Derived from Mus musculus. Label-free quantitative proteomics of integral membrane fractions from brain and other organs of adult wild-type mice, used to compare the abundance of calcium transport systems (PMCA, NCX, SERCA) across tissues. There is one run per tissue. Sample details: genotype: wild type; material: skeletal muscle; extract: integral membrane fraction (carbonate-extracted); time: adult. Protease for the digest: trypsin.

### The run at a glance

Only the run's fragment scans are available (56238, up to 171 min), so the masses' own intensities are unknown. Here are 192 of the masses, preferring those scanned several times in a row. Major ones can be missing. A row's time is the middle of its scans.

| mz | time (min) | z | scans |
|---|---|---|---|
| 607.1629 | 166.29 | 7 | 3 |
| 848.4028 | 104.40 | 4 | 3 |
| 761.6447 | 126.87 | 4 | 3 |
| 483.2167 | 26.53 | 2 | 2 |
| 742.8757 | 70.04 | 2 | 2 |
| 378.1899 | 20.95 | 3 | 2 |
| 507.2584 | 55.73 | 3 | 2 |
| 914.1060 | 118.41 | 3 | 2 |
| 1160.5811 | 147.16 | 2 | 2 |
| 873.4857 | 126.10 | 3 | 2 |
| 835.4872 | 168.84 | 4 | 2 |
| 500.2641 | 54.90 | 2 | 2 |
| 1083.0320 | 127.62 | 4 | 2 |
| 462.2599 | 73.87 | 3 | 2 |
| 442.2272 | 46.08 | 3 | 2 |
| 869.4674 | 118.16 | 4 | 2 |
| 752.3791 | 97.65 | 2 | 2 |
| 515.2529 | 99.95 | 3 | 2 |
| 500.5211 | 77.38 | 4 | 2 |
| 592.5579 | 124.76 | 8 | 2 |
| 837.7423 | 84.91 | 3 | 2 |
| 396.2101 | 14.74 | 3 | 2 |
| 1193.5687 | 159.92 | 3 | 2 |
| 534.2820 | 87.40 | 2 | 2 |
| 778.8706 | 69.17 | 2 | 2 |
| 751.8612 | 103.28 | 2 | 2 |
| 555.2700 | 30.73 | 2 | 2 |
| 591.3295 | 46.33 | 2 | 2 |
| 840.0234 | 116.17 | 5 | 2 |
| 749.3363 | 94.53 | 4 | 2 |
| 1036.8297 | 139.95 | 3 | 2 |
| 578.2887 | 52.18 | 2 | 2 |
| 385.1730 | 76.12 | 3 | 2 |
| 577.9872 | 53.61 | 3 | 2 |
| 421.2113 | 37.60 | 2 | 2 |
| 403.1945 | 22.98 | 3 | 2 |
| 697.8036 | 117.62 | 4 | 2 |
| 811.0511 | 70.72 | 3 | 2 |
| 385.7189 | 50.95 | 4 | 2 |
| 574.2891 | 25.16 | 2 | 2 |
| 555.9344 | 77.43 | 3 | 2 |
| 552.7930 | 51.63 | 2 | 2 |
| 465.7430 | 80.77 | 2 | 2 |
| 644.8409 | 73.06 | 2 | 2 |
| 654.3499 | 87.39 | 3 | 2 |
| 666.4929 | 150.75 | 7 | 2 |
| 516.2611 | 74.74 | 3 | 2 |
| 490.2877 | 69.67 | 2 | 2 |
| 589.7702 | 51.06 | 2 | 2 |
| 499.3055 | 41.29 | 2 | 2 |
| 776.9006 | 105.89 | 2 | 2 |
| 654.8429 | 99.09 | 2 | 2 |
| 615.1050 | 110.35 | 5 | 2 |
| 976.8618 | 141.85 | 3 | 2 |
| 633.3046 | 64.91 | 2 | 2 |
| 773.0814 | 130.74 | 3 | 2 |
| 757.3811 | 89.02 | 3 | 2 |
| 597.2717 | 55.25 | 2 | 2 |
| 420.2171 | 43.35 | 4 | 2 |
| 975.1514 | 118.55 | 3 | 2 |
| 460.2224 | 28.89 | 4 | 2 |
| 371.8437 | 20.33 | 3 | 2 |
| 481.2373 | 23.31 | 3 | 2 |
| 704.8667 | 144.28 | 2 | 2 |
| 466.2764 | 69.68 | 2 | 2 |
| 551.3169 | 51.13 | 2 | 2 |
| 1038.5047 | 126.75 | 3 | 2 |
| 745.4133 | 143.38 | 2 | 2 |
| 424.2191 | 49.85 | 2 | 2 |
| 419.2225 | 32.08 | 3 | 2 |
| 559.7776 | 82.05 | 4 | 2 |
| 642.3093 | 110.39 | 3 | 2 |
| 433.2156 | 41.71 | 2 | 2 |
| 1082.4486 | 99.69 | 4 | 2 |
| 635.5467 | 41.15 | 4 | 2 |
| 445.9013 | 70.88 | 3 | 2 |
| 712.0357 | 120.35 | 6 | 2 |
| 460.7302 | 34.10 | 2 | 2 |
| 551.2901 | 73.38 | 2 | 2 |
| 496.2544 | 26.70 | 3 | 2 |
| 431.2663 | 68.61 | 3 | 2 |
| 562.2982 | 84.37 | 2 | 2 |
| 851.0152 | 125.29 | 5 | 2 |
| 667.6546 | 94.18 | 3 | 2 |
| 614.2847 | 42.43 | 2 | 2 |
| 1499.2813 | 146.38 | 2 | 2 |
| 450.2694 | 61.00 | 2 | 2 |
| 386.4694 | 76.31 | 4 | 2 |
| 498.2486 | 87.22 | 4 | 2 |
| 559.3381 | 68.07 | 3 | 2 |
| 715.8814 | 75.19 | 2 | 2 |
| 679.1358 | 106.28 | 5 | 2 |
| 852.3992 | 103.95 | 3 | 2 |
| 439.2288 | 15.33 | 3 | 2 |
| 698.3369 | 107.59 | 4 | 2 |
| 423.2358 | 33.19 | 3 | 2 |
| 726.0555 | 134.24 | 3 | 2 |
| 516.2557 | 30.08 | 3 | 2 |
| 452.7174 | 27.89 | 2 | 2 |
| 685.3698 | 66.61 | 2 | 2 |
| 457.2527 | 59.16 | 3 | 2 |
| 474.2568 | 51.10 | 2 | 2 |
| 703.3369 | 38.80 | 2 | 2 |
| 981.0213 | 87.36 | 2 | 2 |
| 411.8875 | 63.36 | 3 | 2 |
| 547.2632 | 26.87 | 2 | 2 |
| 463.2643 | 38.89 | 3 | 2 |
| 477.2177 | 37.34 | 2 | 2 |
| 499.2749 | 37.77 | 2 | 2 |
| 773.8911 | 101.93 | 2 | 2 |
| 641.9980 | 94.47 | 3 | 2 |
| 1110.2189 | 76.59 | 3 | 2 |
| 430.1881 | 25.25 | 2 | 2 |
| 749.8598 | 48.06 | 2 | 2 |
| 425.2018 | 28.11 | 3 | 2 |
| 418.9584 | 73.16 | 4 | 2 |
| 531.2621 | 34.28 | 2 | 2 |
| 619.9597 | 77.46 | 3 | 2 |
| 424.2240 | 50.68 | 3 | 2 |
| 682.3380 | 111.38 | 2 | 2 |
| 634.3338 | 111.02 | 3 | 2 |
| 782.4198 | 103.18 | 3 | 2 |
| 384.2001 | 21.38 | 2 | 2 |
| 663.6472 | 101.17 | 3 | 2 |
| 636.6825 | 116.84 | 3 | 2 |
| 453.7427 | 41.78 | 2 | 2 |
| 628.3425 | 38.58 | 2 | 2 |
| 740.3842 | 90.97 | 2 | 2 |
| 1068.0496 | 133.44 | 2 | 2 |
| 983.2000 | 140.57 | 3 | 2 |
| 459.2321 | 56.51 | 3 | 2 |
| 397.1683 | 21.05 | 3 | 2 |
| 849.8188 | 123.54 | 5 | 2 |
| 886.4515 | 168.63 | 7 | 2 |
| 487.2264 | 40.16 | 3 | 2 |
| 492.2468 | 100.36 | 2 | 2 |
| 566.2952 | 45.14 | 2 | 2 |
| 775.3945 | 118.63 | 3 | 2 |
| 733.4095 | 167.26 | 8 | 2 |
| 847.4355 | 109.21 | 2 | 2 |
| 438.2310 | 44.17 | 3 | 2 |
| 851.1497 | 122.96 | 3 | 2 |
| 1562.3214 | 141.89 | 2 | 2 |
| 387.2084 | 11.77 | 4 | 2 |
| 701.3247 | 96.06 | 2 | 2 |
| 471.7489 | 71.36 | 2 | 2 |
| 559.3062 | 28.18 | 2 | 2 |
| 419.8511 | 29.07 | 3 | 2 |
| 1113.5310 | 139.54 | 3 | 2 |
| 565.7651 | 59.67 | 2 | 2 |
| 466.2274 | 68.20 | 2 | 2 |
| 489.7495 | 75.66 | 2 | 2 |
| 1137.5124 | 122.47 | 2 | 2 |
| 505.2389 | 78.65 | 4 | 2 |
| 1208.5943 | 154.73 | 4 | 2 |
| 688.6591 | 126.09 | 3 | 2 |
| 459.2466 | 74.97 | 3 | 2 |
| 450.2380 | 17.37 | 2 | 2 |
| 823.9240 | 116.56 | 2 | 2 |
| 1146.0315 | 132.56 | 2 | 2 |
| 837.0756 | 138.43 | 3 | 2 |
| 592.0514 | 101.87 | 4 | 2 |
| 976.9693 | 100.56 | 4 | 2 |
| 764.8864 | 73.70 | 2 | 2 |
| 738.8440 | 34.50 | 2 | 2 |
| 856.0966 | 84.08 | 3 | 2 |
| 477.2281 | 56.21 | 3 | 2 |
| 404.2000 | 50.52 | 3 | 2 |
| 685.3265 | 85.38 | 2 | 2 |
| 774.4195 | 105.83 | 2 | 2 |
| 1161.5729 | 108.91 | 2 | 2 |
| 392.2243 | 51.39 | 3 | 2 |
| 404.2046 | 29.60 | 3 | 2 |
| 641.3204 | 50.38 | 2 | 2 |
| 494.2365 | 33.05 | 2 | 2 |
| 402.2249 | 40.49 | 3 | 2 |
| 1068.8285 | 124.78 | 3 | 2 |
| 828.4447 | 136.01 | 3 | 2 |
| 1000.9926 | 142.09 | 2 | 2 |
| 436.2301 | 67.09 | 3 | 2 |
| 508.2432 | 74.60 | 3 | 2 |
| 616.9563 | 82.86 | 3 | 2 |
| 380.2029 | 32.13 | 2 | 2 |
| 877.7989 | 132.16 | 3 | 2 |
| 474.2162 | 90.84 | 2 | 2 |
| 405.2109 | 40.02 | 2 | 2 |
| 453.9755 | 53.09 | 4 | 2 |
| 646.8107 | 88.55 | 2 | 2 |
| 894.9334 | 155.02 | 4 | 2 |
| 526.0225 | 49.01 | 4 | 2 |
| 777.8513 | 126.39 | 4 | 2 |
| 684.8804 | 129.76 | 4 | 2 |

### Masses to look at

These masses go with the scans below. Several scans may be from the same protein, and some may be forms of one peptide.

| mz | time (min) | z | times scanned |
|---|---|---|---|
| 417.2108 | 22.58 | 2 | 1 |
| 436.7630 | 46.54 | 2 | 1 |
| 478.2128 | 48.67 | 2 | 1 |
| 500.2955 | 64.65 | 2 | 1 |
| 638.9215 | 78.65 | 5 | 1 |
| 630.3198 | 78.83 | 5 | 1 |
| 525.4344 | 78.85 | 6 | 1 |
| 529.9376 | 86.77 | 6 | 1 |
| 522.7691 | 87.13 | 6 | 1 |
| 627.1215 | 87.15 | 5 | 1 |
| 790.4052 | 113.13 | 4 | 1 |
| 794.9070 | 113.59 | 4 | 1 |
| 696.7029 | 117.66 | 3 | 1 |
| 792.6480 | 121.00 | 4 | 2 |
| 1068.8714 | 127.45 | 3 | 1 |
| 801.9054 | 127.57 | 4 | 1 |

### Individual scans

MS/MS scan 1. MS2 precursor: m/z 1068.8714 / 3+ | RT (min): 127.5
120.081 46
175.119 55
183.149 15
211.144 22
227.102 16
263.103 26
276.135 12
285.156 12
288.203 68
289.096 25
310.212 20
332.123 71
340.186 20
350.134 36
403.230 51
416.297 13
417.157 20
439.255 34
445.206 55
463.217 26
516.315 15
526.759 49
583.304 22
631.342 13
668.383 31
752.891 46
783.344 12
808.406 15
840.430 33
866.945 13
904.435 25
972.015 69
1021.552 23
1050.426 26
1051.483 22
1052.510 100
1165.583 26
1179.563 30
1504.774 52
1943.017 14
Peak identities:
175.119	y1 +R
416.297	y3 +LK
668.383	y5 +HD
840.430	y7 +GD
1052.510	y9 +PD
526.759	y9^2
1165.583	y10 +L
583.304	y10^2
1504.774	y13 +PEI
752.891	y13^2
866.945	y15^2 +VE
1943.017	y17 +PI
972.015	y17^2
1021.552	y18^2 +V
263.103	b2 +[Formyl]-YA
350.134	b3 +S
463.217	b4 +I
1050.426	b9
808.406	y14-18^2
332.123	b3-18
445.206	b4-18
183.149	int PI-28
211.144	int PI
227.102	int EP
285.156	int NGI
289.096	int C[Carbamidomethyl]Q
310.212	int IVP
340.186	int PEI
417.157	int C[Carbamidomethyl]QQ
439.255	int PIVE
Best match: [Formyl]-YASIC[Carbamidomethyl]QQNGIVPIVEPEILPDGDHDLKR [0.90]

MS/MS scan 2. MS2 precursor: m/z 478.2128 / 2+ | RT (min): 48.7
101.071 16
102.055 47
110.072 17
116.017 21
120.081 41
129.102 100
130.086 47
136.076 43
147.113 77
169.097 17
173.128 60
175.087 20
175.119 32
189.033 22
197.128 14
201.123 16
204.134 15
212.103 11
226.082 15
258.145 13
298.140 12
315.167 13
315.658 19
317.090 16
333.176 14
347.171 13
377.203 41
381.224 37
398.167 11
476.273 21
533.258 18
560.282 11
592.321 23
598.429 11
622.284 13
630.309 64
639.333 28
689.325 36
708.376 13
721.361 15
Peak identities:
147.113	y1 +K
377.203	y3 +TE
476.273	y4 +V
639.333	y5 +Y
189.033	b1 +[Formyl]-C[Carbamidomethyl]
317.090	b2 +Q
129.102	y1-18
130.086	y1-17
258.145	y2-18
101.071	immonium Q
102.055	immonium E
136.076	immonium Y
Best match: [Formyl]-C[Carbamidomethyl]QYVTEK [0.90]

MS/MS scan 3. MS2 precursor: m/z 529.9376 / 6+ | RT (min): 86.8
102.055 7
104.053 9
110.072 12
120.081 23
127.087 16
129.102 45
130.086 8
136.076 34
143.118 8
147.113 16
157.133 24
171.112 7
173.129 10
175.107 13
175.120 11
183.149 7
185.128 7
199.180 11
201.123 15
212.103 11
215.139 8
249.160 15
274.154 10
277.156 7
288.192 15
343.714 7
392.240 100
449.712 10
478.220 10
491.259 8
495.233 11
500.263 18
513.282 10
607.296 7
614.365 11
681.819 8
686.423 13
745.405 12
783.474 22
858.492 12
Peak identities:
147.113	y1 +K
607.296	y5
449.712	y8^2 +PGH
185.128	b2 +AL
129.102	y1-18
130.086	y1-17
157.133	a2
513.282	int HVYL
102.055	immonium E
104.053	immonium M
110.072	immonium H
136.076	immonium Y
Best match: ALSDHHVYLEGTLLK[Carbamidomethyl]PNMVTPGHAC[Carbamidomethyl]TQK [0.10] or ALSDH[Carbamidomethyl]HVYLEGTLLKPNMVTPGHAC[Carbamidomethyl]TQK [0.05] or ALSDHH[Carbamidomethyl]VYLEGTLLKPNMVTPGHAC[Carbamidomethyl]TQK [0.05] or ALSDHHVYLEGTLLKPNMVTPGH[Carbamidomethyl]AC[Carbamidomethyl]TQK [0.05] or another sequence or form [0.75]
The peaks do not settle the modification site.

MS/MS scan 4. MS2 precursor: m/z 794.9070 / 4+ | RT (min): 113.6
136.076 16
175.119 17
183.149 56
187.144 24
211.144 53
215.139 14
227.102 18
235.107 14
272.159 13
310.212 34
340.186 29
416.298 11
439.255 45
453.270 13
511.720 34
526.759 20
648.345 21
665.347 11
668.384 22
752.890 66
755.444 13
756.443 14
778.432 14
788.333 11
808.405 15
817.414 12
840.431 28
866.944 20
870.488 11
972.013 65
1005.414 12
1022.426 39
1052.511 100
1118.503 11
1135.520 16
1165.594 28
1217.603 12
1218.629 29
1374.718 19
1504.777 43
Against scan 1, this peptide measures about 27.99 Da lighter. Recurring here: that scan's y7, y9, y9^2, y10, y13, y13^2, y15^2 and y17^2. Shifted by that mass: scan 1's b2 to 235.107, b9 to 1022.426.
Peak identities:
175.119	y1 +R
416.298	y3 +LK
668.384	y5 +HD
840.431	y7 +GD
1052.511	y9 +PD
526.759	y9^2
1165.594	y10 +L
1504.777	y13 +PEI
752.890	y13^2
817.414	y14^2 +E
866.944	y15^2 +V
972.013	y17^2 +PI
648.345	y17^3
235.107	b2 +YA
1022.426	b9
1135.520	b10 +I
808.405	y14-18^2
1005.414	b9-17
183.149	int PI-28
211.144	int PI
227.102	int EP
272.159	int ASI
310.212	int IVP
340.186	int PEI
439.255	int PIVE
453.270	int PEIL
665.347	int PIVEPE
136.076	immonium Y
Best match: YASIC[Carbamidomethyl]QQNGIVPIVEPEILPDGDHDLKR [0.90]

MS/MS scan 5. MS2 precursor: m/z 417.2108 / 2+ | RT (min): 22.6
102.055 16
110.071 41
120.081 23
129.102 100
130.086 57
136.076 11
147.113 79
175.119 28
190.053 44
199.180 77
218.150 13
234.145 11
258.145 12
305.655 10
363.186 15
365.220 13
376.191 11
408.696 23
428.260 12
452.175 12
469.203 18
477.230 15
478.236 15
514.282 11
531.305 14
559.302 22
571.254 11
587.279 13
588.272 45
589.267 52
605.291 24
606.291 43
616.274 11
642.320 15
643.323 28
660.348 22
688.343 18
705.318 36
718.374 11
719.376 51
Peak identities:
147.113	y1 +K
218.150	y2 +A
365.220	y3 +F
705.318	y7
469.203	b5
616.274	b6 +F
129.102	y1-18
130.086	y1-17
452.175	b5-17
408.696	precursor-17^2
120.081	immonium F
Best match: KDGAD[Dehydrated]FAK [0.45] or KD[Dehydrated]GADFAK [0.40]
The peaks do not settle the modification site.

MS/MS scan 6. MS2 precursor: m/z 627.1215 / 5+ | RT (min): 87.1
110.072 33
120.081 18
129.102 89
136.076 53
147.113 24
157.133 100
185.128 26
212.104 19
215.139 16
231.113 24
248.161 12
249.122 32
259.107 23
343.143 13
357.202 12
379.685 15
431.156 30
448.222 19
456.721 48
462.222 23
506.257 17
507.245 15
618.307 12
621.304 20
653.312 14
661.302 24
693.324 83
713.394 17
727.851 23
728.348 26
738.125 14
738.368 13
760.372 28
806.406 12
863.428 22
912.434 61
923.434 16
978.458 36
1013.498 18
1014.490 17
Peak identities:
147.113	y1 +K
621.304	y5
379.685	y6^2 +H
912.434	y8 +PG
456.721	y8^2
507.245	y9^2 +T
727.851	y13^2
185.128	b2 +AL
661.302	b6
760.372	b7 +V
923.434	b8 +Y
462.222	b8^2
129.102	y1-18
653.312	b12-18^2
157.133	a2
212.104	int PN
215.139	int TL
343.143	int PNM
110.072	immonium H
136.076	immonium Y
728.348	y13^2+i
Best match: ALSDHHVYLEGTLLKPNMVTPGHAC[Propionamide]TQK [0.35] or another sequence or form [0.65]

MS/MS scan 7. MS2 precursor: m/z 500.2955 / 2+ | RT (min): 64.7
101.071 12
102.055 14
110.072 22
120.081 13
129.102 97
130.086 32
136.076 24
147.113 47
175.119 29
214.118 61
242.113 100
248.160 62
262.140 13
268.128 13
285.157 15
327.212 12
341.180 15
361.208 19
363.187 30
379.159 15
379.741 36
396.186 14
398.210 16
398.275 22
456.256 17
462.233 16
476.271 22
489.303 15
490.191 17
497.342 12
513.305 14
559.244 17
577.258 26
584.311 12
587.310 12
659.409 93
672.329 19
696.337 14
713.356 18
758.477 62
Peak identities:
147.113	y1 +K
262.140	y2 +D
361.208	y3 +V
489.303	y4 +K
659.409	y6 +GI
758.477	y7 +V
379.741	y7^2
242.113	b3 +[Formyl]-GGV
341.180	b4 +V
129.102	y1-18
130.086	y1-17
214.118	a3
398.275	int VGIK
Best match: [Formyl]-GGVVGIKVDK [0.90]

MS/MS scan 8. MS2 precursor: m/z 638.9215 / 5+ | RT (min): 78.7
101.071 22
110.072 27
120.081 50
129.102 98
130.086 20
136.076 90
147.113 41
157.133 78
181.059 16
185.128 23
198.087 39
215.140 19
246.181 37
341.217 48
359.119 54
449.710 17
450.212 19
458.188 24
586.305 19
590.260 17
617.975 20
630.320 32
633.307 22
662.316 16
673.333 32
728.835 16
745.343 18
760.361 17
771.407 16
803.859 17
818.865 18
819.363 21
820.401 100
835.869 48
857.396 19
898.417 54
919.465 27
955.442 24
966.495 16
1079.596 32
Peak identities:
147.113	y1 +K
898.417	y8
449.710	y8^2
728.835	y13^2
185.128	b2 +AL
760.361	b7
662.316	b12^2
129.102	y1-18
130.086	y1-17
590.260	y5-17
157.133	a2
101.071	immonium Q
110.072	immonium H
136.076	immonium Y
450.212	y8^2+i
Best match: ALSDHHVYLEGTLLK[Carbamidomethyl]PNM[Oxidation]VTPGHAC[Carbamidomethyl]TQK [0.30] or another sequence or form [0.70]

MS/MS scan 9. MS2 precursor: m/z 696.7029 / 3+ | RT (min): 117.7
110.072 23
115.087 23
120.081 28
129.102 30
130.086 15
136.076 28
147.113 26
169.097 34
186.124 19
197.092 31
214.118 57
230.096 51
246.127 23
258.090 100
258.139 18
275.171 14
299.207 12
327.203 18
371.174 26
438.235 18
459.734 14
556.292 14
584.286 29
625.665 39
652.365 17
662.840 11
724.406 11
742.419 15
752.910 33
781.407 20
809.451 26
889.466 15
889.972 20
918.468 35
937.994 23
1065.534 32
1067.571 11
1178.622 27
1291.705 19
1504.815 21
Peak identities:
147.113	y1 +K
275.171	y2 +Q
438.235	y3 +Y
652.365	y5 +TL
781.407	y6 +E
918.468	y7 +H
459.734	y7^2
1065.534	y8 +F
1178.622	y9 +L
1291.705	y10 +I
724.406	y12^2 +GV
1504.815	y13 +G
752.910	y13^2
809.451	y14^2 +I
889.466	y15^2 +C[Carbamidomethyl]
937.994	y16^2 +P
625.665	y16^3
214.118	b2 +VN
584.286	b5 +PC[Carbamidomethyl]I
129.102	y1-18
130.086	y1-17
197.092	b2-17
186.124	a2
556.292	a5
230.096	int PC[Carbamidomethyl]-28
258.090	int PC[Carbamidomethyl]
327.203	int IGGV
371.174	int PC[Carbamidomethyl]I
110.072	immonium H
120.081	immonium F
136.076	immonium Y
889.972	y15^2+i
Best match: VNPC[Carbamidomethyl]IGGVILFHETLYQK [0.99]

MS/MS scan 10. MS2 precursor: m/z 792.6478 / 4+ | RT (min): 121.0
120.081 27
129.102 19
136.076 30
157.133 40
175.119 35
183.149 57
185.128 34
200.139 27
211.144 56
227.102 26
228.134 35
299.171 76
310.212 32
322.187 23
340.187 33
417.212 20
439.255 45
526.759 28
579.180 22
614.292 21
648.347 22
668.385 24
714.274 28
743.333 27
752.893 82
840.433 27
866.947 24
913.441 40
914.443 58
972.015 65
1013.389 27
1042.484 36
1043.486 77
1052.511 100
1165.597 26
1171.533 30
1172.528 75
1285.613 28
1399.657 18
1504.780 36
Peak identities:
175.119	y1 +R
668.385	y5
840.433	y7 +GD
1052.511	y9 +PD
526.759	y9^2
1165.597	y10 +L
1504.780	y13 +PEI
752.893	y13^2
866.947	y15^2 +VE
972.015	y17^2 +PI
648.347	y17^3
714.274	b6
200.139	y3-17^2
417.212	b4-18
310.212	int IVP
340.187	int PEI
439.255	int PIVE
136.076	immonium Y
Best match: YASIC[Trioxidation]QQNGIVPIVEPEILPDGDHDLKR [0.35] or another sequence or form [0.65]

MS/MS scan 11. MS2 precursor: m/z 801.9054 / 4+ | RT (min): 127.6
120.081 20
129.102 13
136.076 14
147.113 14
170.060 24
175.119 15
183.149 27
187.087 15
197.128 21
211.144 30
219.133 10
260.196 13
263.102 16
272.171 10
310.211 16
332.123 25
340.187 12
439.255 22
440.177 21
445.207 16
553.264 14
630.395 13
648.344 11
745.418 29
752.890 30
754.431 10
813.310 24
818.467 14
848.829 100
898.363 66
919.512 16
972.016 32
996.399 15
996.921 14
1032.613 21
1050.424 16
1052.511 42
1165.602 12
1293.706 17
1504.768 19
Peak identities:
175.119	y1 +R
1052.511	y9
1165.602	y10 +L
1504.768	y13 +PEI
752.890	y13^2
972.016	y17^2
648.344	y17^3
263.102	b2 +[Formyl]-YA
1050.424	b9
332.123	b3-18
445.207	b4-18
310.211	int IVP
340.187	int PEI
439.255	int PIVE
136.076	immonium Y
Best match: [Formyl]-YASIC[Carbamidomethyl]QQNGIVPIVEPEILPDGDHDLKR [0.35] or another sequence or form [0.65]

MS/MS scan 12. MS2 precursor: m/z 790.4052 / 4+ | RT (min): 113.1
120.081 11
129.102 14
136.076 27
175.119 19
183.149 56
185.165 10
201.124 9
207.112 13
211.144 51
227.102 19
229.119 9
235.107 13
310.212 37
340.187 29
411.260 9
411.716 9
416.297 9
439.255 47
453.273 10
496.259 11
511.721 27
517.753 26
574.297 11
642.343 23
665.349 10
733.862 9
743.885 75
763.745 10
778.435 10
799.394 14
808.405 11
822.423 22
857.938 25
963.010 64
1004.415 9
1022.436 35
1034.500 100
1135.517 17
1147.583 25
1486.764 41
Peak identities:
175.119	y1 +R
416.297	y3 +LK
822.423	y7
411.716	y7^2
1034.500	y9 +PD
517.753	y9^2
1147.583	y10 +L
574.297	y10^2
1486.764	y13 +PEI
743.885	y13^2
496.259	y13^3
808.405	y14^2 +E
857.938	y15^2 +V
963.010	y17^2 +PI
642.343	y17^3
235.107	b2 +YA
1022.436	b9
1135.517	b10 +I
799.394	y14-18^2
1004.415	b9-18
207.112	a2
183.149	int PI-28
201.124	int SI
211.144	int PI
227.102	int EP
229.119	int VE
310.212	int IVP
340.187	int PEI
439.255	int PIVE
453.273	int PEIL
665.349	int PIVEPE
136.076	immonium Y
Best match: YASIC[Carbamidomethyl]QQNGIVPIVEPEILPDGD[Dehydrated]HDLKR [0.20] or YASIC[Carbamidomethyl]QQNGIVPIVEPEILPDGDHD[Dehydrated]LKR [0.20] or another sequence or form [0.60]
The peaks do not settle the modification site.

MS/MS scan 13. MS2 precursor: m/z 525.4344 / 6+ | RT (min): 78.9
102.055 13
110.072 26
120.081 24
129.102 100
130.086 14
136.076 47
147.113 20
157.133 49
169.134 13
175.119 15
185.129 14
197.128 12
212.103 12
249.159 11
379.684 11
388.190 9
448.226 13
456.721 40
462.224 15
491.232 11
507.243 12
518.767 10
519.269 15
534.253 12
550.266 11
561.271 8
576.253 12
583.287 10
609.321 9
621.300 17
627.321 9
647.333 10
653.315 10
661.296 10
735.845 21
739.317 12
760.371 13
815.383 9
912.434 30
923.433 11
Peak identities:
147.113	y1 +K
550.266	y4 +C[Propionamide]TQ
621.300	y5 +A
379.684	y6^2 +H
815.383	y7 +G
912.434	y8 +P
456.721	y8^2
507.243	y9^2 +T
735.845	y13^2
185.129	b2 +AL
661.296	b6
760.371	b7 +V
923.433	b8 +Y
462.224	b8^2
518.767	b9^2 +L
583.287	b10^2 +E
129.102	y1-18
130.086	y1-17
653.315	b12-18^2
157.133	a2
212.103	int PN
102.055	immonium E
110.072	immonium H
136.076	immonium Y
Best match: ALSDHHVYLEGTLLKPNM[Oxidation]VTPGHAC[Propionamide]TQK [0.60] or ALSDHHVYLEGTLLKP[Oxidation]NMVTPGHAC[Propionamide]TQK [0.10] or another sequence or form [0.30]
The peaks do not settle the modification site.

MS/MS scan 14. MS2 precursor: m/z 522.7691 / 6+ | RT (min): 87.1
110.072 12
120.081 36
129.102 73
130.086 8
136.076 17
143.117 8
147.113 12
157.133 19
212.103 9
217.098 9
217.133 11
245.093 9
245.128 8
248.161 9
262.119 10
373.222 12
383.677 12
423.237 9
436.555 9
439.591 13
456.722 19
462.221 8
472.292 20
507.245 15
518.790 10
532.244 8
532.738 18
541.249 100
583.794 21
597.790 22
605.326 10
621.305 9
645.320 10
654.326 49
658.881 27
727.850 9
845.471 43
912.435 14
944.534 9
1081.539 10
Peak identities:
147.113	y1 +K
621.305	y5
912.435	y8 +PGH
456.722	y8^2
507.245	y9^2 +T
727.850	y13^2
462.221	b8^2
129.102	y1-18
130.086	y1-17
157.133	a2
110.072	immonium H
136.076	immonium Y
Best match: ALSDHHVYLEGTLLKPNMVTPGHAC[Propionamide]TQK [0.35] or another sequence or form [0.65]

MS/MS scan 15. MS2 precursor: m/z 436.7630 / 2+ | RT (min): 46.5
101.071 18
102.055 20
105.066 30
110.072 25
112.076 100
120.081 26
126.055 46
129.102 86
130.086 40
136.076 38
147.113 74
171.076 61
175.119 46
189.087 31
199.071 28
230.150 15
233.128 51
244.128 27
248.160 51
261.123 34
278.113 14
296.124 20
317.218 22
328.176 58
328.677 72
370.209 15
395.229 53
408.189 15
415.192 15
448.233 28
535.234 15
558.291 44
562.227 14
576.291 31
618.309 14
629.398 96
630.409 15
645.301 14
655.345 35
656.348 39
Peak identities:
147.113	y1 +K
317.218	y3 +GI
629.398	y7
244.128	b2 +S[Formyl]K
129.102	y1-18
130.086	y1-17
171.076	b4-17^2
Best match: S[Formyl]KGGVVGIK [0.15] or [Formyl]-SKGGVVGIK [0.15] or SK[Formyl]GGVVGIK [0.10] or another sequence or form [0.60]
The peaks do not settle the modification site.

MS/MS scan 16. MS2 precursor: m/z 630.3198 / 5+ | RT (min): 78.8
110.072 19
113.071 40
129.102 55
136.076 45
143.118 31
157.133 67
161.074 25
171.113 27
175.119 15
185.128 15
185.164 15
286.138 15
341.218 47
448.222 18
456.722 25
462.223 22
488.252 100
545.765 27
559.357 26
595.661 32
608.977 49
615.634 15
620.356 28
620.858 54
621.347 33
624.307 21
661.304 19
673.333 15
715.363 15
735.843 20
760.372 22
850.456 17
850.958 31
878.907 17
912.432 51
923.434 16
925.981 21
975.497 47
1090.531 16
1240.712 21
Peak identities:
912.432	y8
456.722	y8^2
735.843	y13^2
185.128	b2 +AL
661.304	b6
760.372	b7 +V
923.434	b8 +Y
462.223	b8^2
129.102	y1-18
157.133	a2
110.072	immonium H
136.076	immonium Y
Best match: ALSDHHVYLEGTLLKPNM[Oxidation]VTPGHAC[Propionamide]TQK [0.30] or another sequence or form [0.70]

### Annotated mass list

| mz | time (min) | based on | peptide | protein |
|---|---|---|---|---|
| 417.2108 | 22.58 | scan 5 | KDGAD[Dehydrated]FAK (site uncertain) | Aldoa (or a close relative) |
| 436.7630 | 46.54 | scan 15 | S[Formyl]KGGVVGIK (only a guess) | Aldoa, if the peptide is right |
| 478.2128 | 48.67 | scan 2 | [Formyl]-C[Carbamidomethyl]QYVTEK | Aldoa (or a close relative) |
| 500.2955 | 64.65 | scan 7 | [Formyl]-GGVVGIKVDK | Aldoa |
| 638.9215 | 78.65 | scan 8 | ALSDHHVYLEGTLLK[Carbamidomethyl]PNM[Oxidation]VTPGHAC[Carbamidomethyl]TQK (only a guess) | Aldoa, if the peptide is right |
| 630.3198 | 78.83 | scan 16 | ALSDHHVYLEGTLLKPNM[Oxidation]VTPGHAC[Propionamide]TQK (only a guess) | Aldoa, if the peptide is right |
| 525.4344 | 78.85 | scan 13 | ALSDHHVYLEGTLLKPNM[Oxidation]VTPGHAC[Propionamide]TQK (uncertain) | Aldoa, if the peptide is right |
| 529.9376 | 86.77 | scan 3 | ALSDHHVYLEGTLLK[Carbamidomethyl]PNMVTPGHAC[Carbamidomethyl]TQK (only a guess) | Aldoa, if the peptide is right |
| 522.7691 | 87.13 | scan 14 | ALSDHHVYLEGTLLKPNMVTPGHAC[Propionamide]TQK (only a guess) | Aldoa, if the peptide is right |
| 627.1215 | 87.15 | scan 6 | ALSDHHVYLEGTLLKPNMVTPGHAC[Propionamide]TQK (only a guess) | Aldoa, if the peptide is right |
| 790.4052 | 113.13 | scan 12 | YASIC[Carbamidomethyl]QQNGIVPIVEPEILPDGD[Dehydrated]HDLKR (only a guess) | Aldoa (or a close relative), if the peptide is right |
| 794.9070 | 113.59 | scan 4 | YASIC[Carbamidomethyl]QQNGIVPIVEPEILPDGDHDLKR | Aldoa (or a close relative) |
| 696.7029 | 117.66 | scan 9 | VNPC[Carbamidomethyl]IGGVILFHETLYQK | Aldoa |
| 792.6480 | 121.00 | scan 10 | YASIC[Trioxidation]QQNGIVPIVEPEILPDGDHDLKR (only a guess) | Aldoa (or a close relative), if the peptide is right |
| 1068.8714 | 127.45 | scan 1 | [Formyl]-YASIC[Carbamidomethyl]QQNGIVPIVEPEILPDGDHDLKR | Aldoa (or a close relative) |
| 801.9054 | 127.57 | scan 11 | [Formyl]-YASIC[Carbamidomethyl]QQNGIVPIVEPEILPDGDHDLKR (only a guess) | Aldoa (or a close relative), if the peptide is right |

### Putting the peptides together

- Scans 1, 2, 4, 5, 7 and 9: 5 peptides of Fructose-bisphosphate aldolase A (Aldoa, P05064). These scans cover residues 70-87, 102-111, 140-147 and 174-208 of its 364 residues. 3 of the peptides could also come from a close relative. Scans 3, 6, 8, 10, 11, 12, 13, 14, 15 and 16 may belong here too.